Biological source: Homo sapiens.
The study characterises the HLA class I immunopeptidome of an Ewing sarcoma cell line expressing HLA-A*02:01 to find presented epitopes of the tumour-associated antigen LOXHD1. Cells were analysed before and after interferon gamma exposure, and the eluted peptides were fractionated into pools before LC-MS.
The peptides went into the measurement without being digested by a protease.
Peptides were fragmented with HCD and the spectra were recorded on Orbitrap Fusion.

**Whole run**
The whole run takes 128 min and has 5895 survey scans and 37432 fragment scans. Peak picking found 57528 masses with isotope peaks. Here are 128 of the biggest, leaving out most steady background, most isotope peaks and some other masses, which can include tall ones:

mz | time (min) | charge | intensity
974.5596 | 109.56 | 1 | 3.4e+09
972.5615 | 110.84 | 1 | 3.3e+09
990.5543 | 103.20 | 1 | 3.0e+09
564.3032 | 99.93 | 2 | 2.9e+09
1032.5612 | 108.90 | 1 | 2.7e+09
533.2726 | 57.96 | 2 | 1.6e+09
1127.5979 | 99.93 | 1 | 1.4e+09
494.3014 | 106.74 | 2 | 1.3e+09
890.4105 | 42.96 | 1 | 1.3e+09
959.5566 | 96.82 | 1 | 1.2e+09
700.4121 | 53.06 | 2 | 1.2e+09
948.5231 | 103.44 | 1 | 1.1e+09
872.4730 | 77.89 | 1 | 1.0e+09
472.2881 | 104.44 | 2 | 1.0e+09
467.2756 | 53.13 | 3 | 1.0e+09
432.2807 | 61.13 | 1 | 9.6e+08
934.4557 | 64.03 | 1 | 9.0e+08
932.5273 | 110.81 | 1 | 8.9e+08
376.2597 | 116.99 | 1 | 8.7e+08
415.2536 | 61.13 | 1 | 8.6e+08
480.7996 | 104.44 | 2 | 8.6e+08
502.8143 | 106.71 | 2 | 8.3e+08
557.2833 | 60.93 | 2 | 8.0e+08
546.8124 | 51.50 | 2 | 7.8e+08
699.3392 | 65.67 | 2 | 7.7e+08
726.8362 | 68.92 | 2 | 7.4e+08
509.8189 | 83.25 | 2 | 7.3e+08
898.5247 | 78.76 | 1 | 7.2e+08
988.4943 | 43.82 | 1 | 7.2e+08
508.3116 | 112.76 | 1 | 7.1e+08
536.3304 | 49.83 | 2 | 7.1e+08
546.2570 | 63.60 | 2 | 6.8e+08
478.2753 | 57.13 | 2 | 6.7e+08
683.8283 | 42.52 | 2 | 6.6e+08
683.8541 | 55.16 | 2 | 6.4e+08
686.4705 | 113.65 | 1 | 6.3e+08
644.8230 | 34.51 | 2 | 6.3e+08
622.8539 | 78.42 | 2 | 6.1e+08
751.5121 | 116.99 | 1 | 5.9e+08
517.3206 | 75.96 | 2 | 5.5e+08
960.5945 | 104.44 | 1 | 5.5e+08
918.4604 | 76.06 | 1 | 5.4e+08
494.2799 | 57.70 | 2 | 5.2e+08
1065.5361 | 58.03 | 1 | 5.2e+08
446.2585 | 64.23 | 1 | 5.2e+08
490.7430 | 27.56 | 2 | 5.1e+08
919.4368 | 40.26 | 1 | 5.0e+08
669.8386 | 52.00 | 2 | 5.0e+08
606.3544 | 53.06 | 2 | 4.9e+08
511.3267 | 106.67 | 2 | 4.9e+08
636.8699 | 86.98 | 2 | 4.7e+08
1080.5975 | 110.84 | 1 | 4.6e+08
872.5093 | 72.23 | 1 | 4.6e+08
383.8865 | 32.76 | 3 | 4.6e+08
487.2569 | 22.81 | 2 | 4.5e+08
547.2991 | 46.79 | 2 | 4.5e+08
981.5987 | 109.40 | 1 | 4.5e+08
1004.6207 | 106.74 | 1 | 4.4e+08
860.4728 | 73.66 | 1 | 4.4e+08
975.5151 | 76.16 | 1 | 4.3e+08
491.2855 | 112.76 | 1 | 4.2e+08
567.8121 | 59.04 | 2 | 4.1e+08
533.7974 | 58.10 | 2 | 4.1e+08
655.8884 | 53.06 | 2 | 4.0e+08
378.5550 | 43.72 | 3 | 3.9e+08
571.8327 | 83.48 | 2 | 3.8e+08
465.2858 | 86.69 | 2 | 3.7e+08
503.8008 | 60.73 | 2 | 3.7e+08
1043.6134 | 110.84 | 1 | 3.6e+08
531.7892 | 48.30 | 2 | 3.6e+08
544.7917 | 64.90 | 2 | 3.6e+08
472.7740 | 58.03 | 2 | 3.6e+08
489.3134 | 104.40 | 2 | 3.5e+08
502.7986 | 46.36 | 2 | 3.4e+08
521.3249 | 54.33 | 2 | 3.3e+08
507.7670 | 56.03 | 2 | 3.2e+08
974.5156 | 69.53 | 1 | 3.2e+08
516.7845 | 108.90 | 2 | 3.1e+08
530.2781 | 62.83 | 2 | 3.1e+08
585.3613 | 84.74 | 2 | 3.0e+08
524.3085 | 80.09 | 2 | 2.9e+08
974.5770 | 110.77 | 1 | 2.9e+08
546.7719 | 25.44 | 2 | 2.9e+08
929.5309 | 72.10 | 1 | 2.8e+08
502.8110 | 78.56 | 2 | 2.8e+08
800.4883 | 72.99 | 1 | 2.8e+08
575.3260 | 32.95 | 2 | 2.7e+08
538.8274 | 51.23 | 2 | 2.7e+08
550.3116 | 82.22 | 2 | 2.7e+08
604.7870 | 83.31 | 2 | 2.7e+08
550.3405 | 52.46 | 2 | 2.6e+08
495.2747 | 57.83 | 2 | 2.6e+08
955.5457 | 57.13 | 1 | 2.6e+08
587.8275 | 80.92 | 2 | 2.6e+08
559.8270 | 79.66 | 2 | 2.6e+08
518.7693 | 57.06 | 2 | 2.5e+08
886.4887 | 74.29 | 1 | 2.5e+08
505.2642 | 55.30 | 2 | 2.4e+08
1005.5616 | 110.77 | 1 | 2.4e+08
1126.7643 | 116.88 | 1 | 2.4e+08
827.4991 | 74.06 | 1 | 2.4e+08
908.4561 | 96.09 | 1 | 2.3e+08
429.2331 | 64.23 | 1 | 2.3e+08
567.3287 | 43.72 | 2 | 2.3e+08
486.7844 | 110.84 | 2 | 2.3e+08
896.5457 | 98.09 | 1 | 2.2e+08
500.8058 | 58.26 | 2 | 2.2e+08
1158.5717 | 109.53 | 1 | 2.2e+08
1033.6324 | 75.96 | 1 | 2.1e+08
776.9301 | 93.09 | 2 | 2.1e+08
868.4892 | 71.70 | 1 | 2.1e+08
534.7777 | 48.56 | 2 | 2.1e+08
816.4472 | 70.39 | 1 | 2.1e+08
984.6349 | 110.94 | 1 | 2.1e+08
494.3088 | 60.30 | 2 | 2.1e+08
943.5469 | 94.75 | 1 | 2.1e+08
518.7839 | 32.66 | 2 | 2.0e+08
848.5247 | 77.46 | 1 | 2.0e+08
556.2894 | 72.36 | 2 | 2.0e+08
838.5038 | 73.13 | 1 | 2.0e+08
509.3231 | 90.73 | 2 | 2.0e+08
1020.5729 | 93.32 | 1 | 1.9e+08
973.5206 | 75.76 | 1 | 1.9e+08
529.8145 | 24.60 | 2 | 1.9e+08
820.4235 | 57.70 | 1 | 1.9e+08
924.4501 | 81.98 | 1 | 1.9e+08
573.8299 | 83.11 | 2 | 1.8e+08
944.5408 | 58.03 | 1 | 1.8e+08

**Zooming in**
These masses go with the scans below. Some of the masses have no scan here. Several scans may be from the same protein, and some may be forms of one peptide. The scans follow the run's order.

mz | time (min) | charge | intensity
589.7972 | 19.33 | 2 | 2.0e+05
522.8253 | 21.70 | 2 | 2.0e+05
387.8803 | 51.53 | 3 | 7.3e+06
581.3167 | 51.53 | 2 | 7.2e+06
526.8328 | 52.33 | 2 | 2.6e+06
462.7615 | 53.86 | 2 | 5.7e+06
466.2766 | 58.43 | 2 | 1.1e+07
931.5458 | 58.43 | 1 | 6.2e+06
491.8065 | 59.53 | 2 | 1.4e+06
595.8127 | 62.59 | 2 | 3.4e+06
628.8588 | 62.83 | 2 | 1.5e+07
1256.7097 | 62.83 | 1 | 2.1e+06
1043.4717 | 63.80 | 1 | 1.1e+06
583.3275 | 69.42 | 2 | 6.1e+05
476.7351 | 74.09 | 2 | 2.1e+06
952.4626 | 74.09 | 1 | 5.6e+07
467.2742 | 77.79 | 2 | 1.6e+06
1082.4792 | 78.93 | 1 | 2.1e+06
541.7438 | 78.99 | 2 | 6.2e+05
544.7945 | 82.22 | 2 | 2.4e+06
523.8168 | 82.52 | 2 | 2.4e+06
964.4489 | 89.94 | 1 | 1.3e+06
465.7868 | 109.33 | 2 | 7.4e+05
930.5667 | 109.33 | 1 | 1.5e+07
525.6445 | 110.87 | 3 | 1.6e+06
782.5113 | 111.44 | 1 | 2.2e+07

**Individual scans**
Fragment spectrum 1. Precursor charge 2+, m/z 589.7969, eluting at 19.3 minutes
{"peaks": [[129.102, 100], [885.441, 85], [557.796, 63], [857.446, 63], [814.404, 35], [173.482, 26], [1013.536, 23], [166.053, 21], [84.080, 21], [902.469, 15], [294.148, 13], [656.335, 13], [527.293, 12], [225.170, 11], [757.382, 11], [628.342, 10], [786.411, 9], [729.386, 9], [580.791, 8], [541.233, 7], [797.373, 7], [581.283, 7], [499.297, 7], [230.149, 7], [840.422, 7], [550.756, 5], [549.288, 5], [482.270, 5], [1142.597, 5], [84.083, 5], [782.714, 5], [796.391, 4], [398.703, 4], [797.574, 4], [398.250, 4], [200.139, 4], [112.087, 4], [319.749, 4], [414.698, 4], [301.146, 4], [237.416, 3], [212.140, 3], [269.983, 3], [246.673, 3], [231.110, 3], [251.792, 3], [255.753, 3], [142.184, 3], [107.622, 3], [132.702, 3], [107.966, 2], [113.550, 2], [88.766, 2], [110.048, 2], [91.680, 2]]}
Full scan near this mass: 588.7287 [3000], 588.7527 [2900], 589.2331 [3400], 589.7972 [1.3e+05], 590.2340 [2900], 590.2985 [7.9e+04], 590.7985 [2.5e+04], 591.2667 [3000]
Peptide call: RLQEETGAKM(+15.99) 98%
Peak assignments:
84.080,imm K-17
112.087,imm R-17
166.053,y1
230.149,y2-64
294.148,y2
398.250,b3
398.703,b7-18^2
499.297,a4
527.293,b4
557.796,precursor-64^2
580.791,precursor-18^2
581.283,precursor-17^2
628.342,a5
656.335,b5
729.386,a6
757.382,b6
786.411,a7
796.391,b7-18
797.373,b7-17
814.404,b7
857.446,a8
885.441,b8
1013.536,b9

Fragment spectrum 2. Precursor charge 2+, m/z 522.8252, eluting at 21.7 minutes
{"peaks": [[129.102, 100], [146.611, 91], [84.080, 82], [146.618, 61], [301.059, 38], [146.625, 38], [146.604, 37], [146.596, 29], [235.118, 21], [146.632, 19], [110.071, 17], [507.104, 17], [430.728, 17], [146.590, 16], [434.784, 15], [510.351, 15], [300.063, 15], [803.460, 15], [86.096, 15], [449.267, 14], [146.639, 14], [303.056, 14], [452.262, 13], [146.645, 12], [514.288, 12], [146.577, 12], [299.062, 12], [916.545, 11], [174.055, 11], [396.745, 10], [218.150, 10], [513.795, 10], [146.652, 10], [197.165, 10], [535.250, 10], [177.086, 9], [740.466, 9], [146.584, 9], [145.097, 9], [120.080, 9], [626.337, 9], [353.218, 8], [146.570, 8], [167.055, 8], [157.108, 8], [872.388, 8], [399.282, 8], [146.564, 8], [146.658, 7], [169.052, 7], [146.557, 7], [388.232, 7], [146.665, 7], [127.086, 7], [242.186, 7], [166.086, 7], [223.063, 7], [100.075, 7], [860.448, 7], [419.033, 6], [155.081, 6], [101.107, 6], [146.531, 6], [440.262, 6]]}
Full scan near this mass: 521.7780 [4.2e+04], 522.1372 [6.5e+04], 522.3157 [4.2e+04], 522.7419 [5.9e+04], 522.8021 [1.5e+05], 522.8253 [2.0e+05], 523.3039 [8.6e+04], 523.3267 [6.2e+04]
Peptide call: KLQEKLKSA 90%
Peak assignments:
84.080,imm K-17
86.096,imm L/I
101.107,a1
177.086,y2
242.186,b2
353.218,b3-17
434.784,b7^2
740.466,b6
803.460,y7
916.545,y8

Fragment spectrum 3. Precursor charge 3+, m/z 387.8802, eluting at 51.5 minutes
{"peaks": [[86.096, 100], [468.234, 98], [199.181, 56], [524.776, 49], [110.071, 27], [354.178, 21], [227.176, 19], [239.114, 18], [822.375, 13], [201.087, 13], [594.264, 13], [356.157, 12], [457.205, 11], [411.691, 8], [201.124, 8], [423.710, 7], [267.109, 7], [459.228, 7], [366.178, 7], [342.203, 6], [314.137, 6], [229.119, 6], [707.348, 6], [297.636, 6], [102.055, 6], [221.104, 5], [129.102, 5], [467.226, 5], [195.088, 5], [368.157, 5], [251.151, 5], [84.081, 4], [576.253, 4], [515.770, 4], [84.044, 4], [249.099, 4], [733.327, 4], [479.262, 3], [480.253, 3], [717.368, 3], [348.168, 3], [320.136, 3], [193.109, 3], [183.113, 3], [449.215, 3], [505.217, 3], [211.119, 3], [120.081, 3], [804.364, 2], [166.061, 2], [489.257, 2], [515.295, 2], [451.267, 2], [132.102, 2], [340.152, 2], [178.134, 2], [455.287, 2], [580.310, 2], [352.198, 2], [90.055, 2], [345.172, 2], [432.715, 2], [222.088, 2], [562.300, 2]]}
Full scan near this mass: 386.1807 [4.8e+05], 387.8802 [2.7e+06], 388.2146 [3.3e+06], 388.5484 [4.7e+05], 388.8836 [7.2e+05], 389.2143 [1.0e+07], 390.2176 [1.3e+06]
Peptide call: LLLDIHTHEA 99%
Peak assignments:
84.044,imm E-18
86.096,imm L/I
90.055,y1
102.055,imm E
110.071,imm H
199.181,a2
201.087,y2-18
201.124,internal-LD-28
211.119,internal-HT-28
221.104,internal-HT-18
227.176,b2
229.119,internal-LD
239.114,internal-HT
249.099,internal-HE-18
251.151,internal-IH
267.109,internal-HE
297.636,y5^2
342.203,internal-LLD
345.172,y6-18^2
352.198,internal-IHT
354.178,y6^2
356.157,y3
366.178,internal-DIH
368.157,internal-THE
411.691,y7^2
455.287,b4
457.205,y4
459.228,y8-18^2
467.226,internal-DIHT
468.234,y8^2
479.262,internal-LDIH
489.257,internal-IHTH
505.217,internal-HTHE
515.770,y9-18^2
524.776,y9^2
576.253,y5-18
594.264,y5
707.348,y6
804.364,y7-18
822.375,y7

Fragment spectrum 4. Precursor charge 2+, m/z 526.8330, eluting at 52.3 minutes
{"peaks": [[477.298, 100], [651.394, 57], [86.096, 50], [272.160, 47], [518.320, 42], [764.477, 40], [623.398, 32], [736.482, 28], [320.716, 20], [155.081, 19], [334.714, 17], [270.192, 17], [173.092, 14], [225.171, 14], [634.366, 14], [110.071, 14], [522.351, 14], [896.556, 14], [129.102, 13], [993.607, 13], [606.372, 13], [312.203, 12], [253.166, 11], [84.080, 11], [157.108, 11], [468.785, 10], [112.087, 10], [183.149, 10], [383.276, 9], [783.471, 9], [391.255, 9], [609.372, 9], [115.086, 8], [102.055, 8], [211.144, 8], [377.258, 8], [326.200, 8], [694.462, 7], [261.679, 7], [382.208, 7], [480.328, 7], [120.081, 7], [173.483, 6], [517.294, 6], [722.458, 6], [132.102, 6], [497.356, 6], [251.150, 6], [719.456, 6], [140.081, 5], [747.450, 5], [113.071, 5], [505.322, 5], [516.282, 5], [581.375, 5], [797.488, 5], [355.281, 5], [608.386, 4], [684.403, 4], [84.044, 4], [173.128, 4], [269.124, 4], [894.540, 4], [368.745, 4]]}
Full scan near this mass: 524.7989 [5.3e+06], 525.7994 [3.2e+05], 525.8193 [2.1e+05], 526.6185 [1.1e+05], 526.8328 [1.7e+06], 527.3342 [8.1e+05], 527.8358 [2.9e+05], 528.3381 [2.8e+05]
Peptide call: RIIRELPGV 99%
Peak assignments:
84.044,imm E-18
86.096,imm L/I
102.055,imm E
112.087,imm R-17
155.081,internal-PG
183.149,internal-LP-28
211.144,internal-LP
253.166,b2-17
261.679,b4-17^2
270.192,b2
272.160,y3
326.200,b5-17^2
334.714,b5^2
355.281,a3
383.276,b3
391.255,b6^2
518.320,precursor-17^2
522.351,b4-17
651.394,b5-17
764.477,b6-17
783.471,y7
896.556,y8

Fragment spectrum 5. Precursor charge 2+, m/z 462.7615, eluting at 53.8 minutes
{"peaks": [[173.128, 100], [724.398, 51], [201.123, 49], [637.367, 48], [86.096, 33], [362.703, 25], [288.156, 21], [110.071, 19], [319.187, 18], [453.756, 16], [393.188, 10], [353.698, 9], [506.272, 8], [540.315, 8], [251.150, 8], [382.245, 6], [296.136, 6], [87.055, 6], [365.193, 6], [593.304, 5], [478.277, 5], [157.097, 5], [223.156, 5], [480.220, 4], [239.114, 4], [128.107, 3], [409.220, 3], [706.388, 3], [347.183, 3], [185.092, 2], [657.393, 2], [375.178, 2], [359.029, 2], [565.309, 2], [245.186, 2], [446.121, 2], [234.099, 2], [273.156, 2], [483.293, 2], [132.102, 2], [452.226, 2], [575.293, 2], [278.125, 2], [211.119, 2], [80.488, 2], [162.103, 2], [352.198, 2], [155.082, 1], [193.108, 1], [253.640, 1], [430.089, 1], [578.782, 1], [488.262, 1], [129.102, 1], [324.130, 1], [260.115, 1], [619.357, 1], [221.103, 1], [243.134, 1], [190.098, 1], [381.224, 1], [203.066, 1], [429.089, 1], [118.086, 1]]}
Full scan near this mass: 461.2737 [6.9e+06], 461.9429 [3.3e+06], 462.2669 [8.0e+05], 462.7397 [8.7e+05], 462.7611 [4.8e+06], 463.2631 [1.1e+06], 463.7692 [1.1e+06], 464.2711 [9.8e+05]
Peptide call: SLSPGTHLL 98%
Peak assignments:
86.096,imm L/I
110.071,imm H
132.102,y1
155.082,internal-PG
157.097,internal-SP-28
173.128,a2
185.092,internal-SP
201.123,b2
211.119,internal-TH-28
221.103,internal-TH-18
223.156,internal-HL-28
239.114,internal-TH
245.186,y2
251.150,internal-HL
278.125,internal-GTH-18
288.156,b3
296.136,internal-GTH
319.187,y6^2
352.198,internal-THL
353.698,y7-18^2
362.703,y7^2
382.245,y3
393.188,internal-PGTH
409.220,internal-GTHL
453.756,precursor-18^2
483.293,y4
506.272,internal-PGTHL
540.315,y5
619.357,y6-18
637.367,y6
706.388,y7-18
724.398,y7

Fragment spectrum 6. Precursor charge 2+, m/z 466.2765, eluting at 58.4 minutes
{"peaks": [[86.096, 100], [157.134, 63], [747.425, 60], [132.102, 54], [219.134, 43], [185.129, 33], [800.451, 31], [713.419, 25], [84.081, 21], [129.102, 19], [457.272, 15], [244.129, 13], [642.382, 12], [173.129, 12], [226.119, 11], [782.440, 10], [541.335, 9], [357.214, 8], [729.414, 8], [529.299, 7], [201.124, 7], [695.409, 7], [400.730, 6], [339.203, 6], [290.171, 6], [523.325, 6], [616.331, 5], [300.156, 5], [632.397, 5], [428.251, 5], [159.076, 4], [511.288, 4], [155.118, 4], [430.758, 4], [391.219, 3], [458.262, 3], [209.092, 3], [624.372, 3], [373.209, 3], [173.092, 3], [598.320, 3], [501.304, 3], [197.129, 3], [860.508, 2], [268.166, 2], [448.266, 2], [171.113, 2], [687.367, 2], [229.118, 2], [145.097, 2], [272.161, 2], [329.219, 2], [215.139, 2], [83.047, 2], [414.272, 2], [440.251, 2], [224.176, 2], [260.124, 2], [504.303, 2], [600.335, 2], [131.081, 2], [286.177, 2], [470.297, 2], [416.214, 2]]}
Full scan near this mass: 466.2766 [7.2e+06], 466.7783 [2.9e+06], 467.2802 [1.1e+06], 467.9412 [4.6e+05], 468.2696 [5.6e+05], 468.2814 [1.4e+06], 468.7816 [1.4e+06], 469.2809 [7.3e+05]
Peptide call: ALDKITASL 99%
Peak assignments:
84.081,imm K-17
86.096,imm L/I
131.081,internal-AS-28
132.102,y1
145.097,internal-TA-28
157.134,a2
159.076,internal-AS
173.092,internal-TA
185.129,b2
197.129,internal-IT-18
201.124,y2-18
215.139,internal-IT
219.134,y2
229.118,internal-LD
244.129,internal-DK
260.124,internal-TAS
268.166,internal-ITA-18
272.161,a3
286.177,internal-ITA
290.171,y3
300.156,b3
357.214,b7^2
373.209,y4-18
391.219,y4
400.730,b8^2
414.272,internal-KITA
428.251,b4
430.758,y8^2
457.272,precursor-18^2
458.262,internal-DKIT
470.297,internal-LDKI
504.303,y5
523.325,b5-18
541.335,b5
624.372,b6-18
632.397,y6
642.382,b6
695.409,b7-18
713.419,b7
729.414,y7-18
747.425,y7
782.440,b8-18
800.451,b8
860.508,y8

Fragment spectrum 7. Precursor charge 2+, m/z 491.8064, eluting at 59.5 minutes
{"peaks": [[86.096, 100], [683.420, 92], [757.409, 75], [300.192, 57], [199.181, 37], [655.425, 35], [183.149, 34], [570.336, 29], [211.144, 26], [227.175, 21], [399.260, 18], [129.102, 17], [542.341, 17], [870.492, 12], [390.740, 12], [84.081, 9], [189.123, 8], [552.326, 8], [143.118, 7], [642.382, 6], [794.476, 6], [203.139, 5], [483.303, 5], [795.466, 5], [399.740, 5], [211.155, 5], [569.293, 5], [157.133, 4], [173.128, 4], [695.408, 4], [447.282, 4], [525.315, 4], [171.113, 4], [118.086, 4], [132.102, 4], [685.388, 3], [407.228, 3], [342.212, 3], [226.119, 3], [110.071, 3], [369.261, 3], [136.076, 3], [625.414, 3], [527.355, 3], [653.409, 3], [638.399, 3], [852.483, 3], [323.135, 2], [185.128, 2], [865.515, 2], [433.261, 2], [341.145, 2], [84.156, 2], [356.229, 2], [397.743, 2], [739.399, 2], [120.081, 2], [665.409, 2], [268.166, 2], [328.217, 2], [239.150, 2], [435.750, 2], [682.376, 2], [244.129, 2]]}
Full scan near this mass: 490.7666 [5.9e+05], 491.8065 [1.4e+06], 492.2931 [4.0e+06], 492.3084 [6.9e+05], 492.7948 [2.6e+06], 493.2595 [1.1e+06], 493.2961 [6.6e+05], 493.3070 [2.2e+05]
Peptide call: RVINSIPLA 99%
Peak assignments:
86.096,imm L/I
183.149,internal-IP-28
185.128,y2-18
203.139,y2
211.144,internal-IP
239.150,b2-17
300.192,y3
342.212,b6^2
369.261,b3
390.740,b7^2
447.282,b8^2
483.303,b4
542.341,a5
552.326,b5-18
570.336,b5
655.425,a6
665.409,b6-18
683.420,b6
Probable co-eluting peptide: IIDDKPIGL/2 at m/z 492.29, with y1 132.102, y2 189.123, b2 227.175, y4 399.260, y5 527.355, y6 642.382, b6 682.376, y7 757.409, b7 795.466, b8 852.483, y8 870.492

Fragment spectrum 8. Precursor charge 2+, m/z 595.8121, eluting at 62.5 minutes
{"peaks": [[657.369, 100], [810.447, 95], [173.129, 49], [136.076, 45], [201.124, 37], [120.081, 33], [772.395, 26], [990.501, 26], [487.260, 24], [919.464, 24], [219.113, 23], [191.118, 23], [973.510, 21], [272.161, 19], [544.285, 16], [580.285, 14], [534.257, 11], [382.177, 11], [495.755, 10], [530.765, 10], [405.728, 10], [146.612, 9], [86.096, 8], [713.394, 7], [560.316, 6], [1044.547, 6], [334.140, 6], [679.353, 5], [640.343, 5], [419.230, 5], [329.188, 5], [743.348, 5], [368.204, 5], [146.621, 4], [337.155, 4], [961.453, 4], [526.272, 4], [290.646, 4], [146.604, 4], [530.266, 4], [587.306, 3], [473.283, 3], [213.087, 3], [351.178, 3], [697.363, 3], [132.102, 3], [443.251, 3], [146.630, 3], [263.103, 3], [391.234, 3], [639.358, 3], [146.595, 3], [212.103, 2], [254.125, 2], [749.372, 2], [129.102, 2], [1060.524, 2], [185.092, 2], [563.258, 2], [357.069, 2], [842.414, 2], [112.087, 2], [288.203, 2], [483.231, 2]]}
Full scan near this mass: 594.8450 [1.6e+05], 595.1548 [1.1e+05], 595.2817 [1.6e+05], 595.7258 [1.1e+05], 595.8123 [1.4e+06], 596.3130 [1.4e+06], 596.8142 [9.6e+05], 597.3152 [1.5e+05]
Peptide call: SLAFDPSGQRL 99%
Peak assignments:
86.096,imm L/I
112.087,imm R-17
120.081,imm F
132.102,y1
173.129,a2
185.092,internal-PS
201.124,b2
213.087,internal-DP
263.103,internal-FD
272.161,b3
288.203,y2
329.188,y6^2
334.140,internal-AFD
391.234,a4
419.230,b4
473.283,y4
495.755,y9^2
526.272,internal-PSGQR
530.266,b10^2
534.257,b5
560.316,y5
639.358,y6-18
640.343,y6-17
657.369,y6
772.395,y7
919.464,y8
990.501,y9
Probable co-eluting peptide: FAYPNRPDVL/2 at m/z 596.31, with b2 219.113, b3 382.177, y4 443.251, y6 713.394, b6 749.372, y7 810.447, b8 961.453, y8 973.510, y9 1044.547, b9 1060.524

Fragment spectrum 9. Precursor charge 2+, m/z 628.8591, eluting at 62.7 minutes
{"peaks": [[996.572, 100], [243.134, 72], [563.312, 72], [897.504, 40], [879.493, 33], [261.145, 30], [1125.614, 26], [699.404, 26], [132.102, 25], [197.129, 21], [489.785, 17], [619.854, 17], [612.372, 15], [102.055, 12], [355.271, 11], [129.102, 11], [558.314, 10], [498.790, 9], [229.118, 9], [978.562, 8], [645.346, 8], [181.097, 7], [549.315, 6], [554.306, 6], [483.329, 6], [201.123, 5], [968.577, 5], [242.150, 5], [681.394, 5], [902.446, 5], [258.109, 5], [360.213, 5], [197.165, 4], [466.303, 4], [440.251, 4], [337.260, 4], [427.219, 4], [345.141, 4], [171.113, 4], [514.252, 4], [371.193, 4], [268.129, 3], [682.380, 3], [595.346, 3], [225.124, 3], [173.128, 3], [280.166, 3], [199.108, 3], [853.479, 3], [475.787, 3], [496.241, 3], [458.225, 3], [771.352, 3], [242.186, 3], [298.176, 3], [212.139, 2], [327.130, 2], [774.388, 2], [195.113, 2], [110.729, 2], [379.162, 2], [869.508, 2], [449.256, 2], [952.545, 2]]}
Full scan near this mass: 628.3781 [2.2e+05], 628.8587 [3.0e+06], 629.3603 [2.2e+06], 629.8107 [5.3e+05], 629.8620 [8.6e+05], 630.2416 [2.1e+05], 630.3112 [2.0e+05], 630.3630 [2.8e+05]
Peptide call: KLIQESPTVEL 99%
Peak assignments:
102.055,imm E
132.102,y1
171.113,internal-PT-28
173.128,internal-TV-28
181.097,internal-PT-18
199.108,internal-PT
201.123,internal-TV
229.118,internal-VE
242.150,internal-IQ
242.186,b2
243.134,y2-18
258.109,internal-QE
261.145,y2
298.176,b5-17^2
327.130,internal-QES-18
337.260,b3-18
345.141,internal-QES
355.271,b3
360.213,y3
371.193,internal-IQE
427.219,internal-PTVE
440.251,b8-18^2
449.256,b8^2
458.225,internal-IQES
466.303,b4-17
483.329,b4
489.785,b9-18^2
498.790,b9^2
554.306,b10-18^2
558.314,y5
563.312,b10^2
595.346,b5-17
612.372,b5
619.854,precursor-18^2
645.346,y6
681.394,b6-18
682.380,b6-17
699.404,b6
774.388,y7
869.508,a8
879.493,b8-18
897.504,b8
902.446,y8
968.577,a9
978.562,b9-18
996.572,b9
1125.614,b10

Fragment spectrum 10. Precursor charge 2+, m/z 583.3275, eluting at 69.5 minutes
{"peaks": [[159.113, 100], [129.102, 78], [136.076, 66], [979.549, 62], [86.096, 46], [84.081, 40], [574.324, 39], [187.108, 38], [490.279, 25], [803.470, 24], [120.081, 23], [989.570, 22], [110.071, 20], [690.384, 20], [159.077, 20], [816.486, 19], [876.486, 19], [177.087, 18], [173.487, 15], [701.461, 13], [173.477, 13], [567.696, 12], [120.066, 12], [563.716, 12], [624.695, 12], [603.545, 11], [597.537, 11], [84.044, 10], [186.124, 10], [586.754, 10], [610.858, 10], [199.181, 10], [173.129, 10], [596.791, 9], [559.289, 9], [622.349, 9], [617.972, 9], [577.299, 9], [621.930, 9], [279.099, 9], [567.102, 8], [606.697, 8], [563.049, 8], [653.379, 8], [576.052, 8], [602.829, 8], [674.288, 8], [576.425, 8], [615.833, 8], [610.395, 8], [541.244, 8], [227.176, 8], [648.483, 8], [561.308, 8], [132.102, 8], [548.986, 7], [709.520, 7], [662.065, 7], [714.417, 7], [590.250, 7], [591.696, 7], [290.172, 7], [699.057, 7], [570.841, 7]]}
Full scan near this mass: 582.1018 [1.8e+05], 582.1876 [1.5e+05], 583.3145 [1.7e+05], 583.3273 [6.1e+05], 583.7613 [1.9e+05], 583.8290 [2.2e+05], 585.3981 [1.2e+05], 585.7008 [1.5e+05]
Peptide call: SVYDGKLLIGT 99%
Peak assignments:
84.081,imm K-17
86.096,imm L/I
120.066,y1
136.076,imm Y
159.077,y2-18
159.113,a2
177.087,y2
186.124,internal-GK
187.108,b2
199.181,internal-LL-28
227.176,internal-LL
279.099,internal-YD
290.172,y3
490.279,y9^2
574.324,precursor-18^2
701.461,y7
816.486,y8
876.486,b8
979.549,y9
989.570,b9

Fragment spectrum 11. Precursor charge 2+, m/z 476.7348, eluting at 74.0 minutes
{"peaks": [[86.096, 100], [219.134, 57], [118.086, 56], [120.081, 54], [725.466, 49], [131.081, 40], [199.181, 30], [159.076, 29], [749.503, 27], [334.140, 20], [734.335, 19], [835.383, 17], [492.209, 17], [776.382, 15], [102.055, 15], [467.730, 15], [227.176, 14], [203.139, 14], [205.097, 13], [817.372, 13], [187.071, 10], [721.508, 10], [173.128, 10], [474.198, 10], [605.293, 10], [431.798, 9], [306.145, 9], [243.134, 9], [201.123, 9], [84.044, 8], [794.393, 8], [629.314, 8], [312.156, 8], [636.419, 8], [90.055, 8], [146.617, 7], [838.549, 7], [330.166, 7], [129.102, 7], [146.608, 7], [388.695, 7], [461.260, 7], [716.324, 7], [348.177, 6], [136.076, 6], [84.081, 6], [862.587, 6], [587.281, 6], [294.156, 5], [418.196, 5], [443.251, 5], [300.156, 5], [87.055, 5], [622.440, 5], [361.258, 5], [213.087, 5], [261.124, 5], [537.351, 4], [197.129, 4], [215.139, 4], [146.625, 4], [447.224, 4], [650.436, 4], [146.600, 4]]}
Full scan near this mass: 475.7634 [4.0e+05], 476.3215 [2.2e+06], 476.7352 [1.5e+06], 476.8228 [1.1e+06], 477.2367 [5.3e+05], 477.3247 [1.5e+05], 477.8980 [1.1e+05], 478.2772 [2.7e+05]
Peptide call: SAFGEIETV 99%
Peak assignments:
84.044,imm E-18
86.096,imm L/I
102.055,imm E
118.086,y1
120.081,imm F
131.081,a2
159.076,b2
187.071,internal-GE
201.123,y2-18
205.097,internal-FG
215.139,internal-EI-28
219.134,y2
243.134,internal-EI
300.156,internal-GEI
306.145,b3
330.166,y3-18
334.140,internal-FGE
348.177,y3
443.251,y4-18
447.224,internal-FGEI
461.260,y4
467.730,precursor-18^2
474.198,b5-18
492.209,b5
587.281,b6-18
605.293,b6
629.314,y6-18
716.324,b7-18
734.335,b7
776.382,y7-18
794.393,y7
817.372,b8-18
835.383,b8
Probable co-eluting peptide: LLGPRLVLA/2 at m/z 476.32, with y1 90.055, y2 203.139, b2 227.176, b5 537.351, b6 650.436, y7 725.466, b7 749.503, y8 838.549, b8 862.587

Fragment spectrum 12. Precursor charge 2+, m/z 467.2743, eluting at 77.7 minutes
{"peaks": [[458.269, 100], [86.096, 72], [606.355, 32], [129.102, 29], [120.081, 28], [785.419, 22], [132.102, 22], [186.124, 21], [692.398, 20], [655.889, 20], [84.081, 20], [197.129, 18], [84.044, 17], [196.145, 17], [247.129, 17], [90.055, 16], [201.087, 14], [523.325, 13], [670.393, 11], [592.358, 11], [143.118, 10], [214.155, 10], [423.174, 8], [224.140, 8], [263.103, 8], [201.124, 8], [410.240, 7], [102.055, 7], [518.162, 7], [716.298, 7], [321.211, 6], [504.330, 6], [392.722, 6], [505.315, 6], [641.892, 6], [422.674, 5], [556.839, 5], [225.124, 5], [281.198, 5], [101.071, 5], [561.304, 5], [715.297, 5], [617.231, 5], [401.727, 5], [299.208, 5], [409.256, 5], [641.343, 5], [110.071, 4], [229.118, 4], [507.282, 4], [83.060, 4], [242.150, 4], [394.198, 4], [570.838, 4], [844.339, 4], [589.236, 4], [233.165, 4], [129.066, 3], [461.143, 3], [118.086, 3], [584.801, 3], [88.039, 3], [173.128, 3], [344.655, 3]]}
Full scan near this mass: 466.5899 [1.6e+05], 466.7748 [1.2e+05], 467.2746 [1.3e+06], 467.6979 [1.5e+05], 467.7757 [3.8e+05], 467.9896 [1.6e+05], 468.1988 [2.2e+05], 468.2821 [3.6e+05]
Peptide call: QLGKIFDL 95%
Peak assignments:
84.044,imm Q-17
84.081,imm K-17
86.096,imm L/I
88.039,imm D
101.071,a1
120.081,imm F
132.102,y1
186.124,internal-GK
214.155,a2
224.140,b2-18
225.124,b2-17
229.118,y2-18
242.150,b2
247.129,y2
263.103,internal-FD
299.208,internal-LGK
392.722,b7-18^2
394.198,y3
401.727,b7^2
409.256,b4-18
410.240,b4-17
458.269,precursor-18^2
507.282,y4
523.325,b5-17
670.393,b6-17
692.398,y6
785.419,b7-17

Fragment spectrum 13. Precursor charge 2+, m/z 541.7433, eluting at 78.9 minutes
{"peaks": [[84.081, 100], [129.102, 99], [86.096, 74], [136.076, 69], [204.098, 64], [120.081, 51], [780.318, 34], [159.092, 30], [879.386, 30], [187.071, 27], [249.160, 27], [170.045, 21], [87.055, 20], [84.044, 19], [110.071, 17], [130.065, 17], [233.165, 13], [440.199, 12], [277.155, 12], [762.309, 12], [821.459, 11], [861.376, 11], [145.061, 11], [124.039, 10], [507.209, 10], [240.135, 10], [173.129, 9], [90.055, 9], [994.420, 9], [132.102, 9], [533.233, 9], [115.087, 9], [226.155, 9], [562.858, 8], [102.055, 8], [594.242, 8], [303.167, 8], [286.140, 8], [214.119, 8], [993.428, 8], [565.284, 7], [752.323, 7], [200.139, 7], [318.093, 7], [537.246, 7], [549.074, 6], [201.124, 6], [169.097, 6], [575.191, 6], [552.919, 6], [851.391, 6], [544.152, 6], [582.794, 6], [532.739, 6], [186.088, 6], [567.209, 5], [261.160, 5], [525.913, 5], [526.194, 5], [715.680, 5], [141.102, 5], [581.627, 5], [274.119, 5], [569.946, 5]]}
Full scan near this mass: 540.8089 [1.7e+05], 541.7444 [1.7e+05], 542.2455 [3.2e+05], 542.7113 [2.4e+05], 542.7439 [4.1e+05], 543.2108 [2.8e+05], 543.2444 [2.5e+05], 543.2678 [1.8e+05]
Peptide call: YLDDSWVNA 99%
Peak assignments:
86.096,imm L/I
87.055,imm N
90.055,y1
136.076,imm Y
159.092,imm W
186.088,y2-18
187.071,y2-17
204.098,y2
214.119,internal-VN
249.160,a2
274.119,internal-SW
277.155,b2
286.140,y3-17
303.167,y3
318.093,internal-DDS
507.209,b4
532.739,precursor-18^2
533.233,precursor-17^2
594.242,b5
752.323,a6
762.309,b6-18
780.318,b6
851.391,a7
861.376,b7-18
879.386,b7
993.428,b8

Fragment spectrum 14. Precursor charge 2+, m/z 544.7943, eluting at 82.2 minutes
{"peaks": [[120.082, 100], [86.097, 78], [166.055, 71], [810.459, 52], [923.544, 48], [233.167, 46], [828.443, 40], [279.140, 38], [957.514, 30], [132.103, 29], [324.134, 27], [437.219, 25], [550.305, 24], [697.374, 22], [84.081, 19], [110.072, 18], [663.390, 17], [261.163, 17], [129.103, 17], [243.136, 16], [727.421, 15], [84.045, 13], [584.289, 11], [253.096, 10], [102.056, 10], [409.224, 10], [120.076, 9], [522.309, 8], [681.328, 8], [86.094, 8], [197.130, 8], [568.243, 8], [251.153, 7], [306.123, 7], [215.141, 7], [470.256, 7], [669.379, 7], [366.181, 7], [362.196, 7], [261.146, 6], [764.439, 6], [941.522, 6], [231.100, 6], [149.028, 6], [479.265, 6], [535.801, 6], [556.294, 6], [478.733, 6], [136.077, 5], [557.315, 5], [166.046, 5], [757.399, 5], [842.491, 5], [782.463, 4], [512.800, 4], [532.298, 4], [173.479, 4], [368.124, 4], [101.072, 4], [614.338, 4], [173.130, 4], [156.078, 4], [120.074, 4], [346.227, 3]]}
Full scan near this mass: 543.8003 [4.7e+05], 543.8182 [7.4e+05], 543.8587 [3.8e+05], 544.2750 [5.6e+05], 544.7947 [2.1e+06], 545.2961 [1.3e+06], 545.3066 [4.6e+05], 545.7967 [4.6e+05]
Peptide call: FLADHLLLM(+15.99) 99%
Peak assignments:
86.097,imm L/I
102.056,y1-64
110.072,imm H
120.082,imm F
166.055,y1
215.141,y2-64
233.167,a2
251.153,internal-HL
253.096,internal-DH
261.163,b2
279.140,y2
324.134,internal-ADH
366.181,internal-DHL
437.219,internal-LADH
479.265,internal-DHLL
512.800,precursor-64^2
556.294,a5
584.289,b5
669.379,a6
697.374,b6
757.399,y6
764.439,y7-64
782.463,a7
810.459,b7
828.443,y7
923.544,b8
941.522,y8
Probable co-eluting peptide: KLWEGLTEL/2 at m/z 544.80, with y1 132.103, y2 261.146, y3 362.196, b4 557.315, b5 614.338, b6 727.421, b8 957.514

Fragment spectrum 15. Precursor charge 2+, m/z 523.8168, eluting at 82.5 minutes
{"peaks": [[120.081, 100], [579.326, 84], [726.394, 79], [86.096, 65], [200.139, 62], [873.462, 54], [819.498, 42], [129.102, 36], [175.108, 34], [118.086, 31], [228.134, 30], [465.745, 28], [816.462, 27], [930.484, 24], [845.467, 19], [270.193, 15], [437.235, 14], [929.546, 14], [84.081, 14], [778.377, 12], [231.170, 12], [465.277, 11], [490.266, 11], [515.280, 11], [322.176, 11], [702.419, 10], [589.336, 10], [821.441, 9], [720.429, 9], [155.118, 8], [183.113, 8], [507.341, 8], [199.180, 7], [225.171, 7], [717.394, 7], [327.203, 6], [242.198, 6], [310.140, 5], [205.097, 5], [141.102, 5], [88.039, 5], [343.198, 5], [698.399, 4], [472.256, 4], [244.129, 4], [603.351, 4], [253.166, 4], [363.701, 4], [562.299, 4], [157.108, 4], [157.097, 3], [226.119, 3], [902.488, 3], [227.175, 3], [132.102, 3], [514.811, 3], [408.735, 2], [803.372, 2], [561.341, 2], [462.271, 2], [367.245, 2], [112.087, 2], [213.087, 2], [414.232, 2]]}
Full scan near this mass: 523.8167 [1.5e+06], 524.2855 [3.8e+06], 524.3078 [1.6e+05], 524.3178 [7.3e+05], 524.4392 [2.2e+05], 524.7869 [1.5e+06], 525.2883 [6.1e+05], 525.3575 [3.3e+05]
Peptide call: NIVDKFVIV 99%
Peak assignments:
84.081,imm K-17
86.096,imm L/I
88.039,imm D
118.086,y1
120.081,imm F
200.139,a2
228.134,b2
231.170,y2
244.129,internal-DK
327.203,b3
343.198,internal-VDK
408.735,b7^2
465.277,b8^2
490.266,internal-VDKF
514.811,precursor-18^2
702.419,y6-18
717.394,b6
720.429,y6
816.462,b7
819.498,y7
929.546,b8
Probable co-eluting peptide: RLPPDFFGV/2 at m/z 524.28, with y2 175.108, b2 270.193, y3 322.176, b3 367.245, b5 579.326, b6 726.394, y7 778.377, b7 873.462, b8 930.484

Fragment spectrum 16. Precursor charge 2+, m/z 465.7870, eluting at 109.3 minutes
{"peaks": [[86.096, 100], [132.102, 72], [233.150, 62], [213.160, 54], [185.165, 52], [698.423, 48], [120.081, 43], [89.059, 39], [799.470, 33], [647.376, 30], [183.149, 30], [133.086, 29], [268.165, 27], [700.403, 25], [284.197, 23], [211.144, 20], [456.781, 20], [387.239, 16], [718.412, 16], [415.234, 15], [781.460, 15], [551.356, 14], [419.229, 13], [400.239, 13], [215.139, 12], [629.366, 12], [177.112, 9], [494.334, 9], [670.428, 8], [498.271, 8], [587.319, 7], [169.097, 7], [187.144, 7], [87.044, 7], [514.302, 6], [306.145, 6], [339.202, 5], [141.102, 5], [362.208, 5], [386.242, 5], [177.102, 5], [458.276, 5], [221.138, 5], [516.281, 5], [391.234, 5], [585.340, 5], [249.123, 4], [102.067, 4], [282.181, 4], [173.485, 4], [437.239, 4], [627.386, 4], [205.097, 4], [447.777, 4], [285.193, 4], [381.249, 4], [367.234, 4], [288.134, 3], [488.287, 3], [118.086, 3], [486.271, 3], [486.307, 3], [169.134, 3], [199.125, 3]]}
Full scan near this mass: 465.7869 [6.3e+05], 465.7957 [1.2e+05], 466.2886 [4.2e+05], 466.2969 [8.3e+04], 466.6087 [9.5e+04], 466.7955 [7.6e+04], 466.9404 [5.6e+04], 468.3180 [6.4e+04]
Peptide call: VLAPLGFTL 99%
Peak assignments:
86.096,imm L/I
120.081,imm F
132.102,y1
141.102,internal-AP-28
169.097,internal-AP
177.102,internal-GF-28
183.149,internal-PL-28
185.165,a2
205.097,internal-GF
211.144,internal-PL
213.160,b2
215.139,y2-18
233.150,y2
249.123,internal-FT
268.165,internal-PLG
282.181,internal-LAP
284.197,b3
288.134,internal-GFT-18
306.145,internal-GFT
339.202,internal-APLG
362.208,y3-18
381.249,b4
415.234,internal-PLGF
419.229,y4-18
437.239,y4
456.781,precursor-18^2
494.334,b5
516.281,internal-PLGFT
551.356,b6
629.366,y6-18
647.376,y6
670.428,a7
698.423,b7
700.403,y7-18
718.412,y7
781.460,b8-18
799.470,b8

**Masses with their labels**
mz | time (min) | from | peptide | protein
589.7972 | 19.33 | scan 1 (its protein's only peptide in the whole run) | RLQEETGAKM(+15.99) | KHDRBS2 (rests on one peptide)
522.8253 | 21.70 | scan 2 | KLQEKLKSA | CEP350
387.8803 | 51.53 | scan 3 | LLLDIHTHEA | INTS8
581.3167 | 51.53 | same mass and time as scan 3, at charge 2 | LLLDIHTHEA | INTS8
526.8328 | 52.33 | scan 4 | RIIRELPGV | WDR90
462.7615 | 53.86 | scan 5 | SLSPGTHLL | WDR90
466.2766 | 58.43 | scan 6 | ALDKITASL | HMGCS1
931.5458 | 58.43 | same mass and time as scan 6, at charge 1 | ALDKITASL | HMGCS1
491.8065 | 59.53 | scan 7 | RVINSIPLA | CEP57
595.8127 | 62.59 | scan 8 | SLAFDPSGQRL | CIAO1
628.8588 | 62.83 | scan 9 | KLIQESPTVEL | CEP57
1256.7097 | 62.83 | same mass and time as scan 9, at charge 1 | KLIQESPTVEL | CEP57
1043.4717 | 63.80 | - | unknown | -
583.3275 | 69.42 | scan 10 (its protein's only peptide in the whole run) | SVYDGKLLIGT | PON2 (rests on one peptide)
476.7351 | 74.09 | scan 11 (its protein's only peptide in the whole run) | SAFGEIETV | RFXANK (rests on one peptide)
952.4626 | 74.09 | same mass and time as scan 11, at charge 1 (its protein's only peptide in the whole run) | SAFGEIETV | RFXANK (rests on one peptide)
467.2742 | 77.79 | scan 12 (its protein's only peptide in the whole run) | QLGKIFDL | CDK4 (rests on one peptide)
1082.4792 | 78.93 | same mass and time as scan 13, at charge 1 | YLDDSWVNA | CEP350
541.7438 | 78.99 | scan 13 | YLDDSWVNA | CEP350
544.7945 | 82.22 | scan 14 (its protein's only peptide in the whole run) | FLADHLLLM(+15.99) | TSPAN11 (rests on one peptide)
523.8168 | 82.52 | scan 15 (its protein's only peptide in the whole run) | NIVDKFVIV | CDC25B (rests on one peptide)
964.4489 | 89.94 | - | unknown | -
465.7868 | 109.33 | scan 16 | VLAPLGFTL | NUS1
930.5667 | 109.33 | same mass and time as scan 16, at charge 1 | VLAPLGFTL | NUS1
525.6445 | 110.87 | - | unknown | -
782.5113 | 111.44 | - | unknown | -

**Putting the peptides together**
- Scans 2 and 13: 2 peptides of Centrosome-associated protein 350 (CEP350, Q5VT06). These scans cover residues 82-90 and 1790-1798 of its 3117 residues.
- Scans 4 and 5: 2 peptides of WD repeat-containing protein 90 (WDR90, Q96KV7). These scans cover residues 918-926 and 1683-1691 of its 1748 residues.
- Scans 7 and 9: 2 peptides of Centrosomal protein of 57 kDa (CEP57, Q86XR8). These scans cover residues 325-333 and 383-393 of its 500 residues.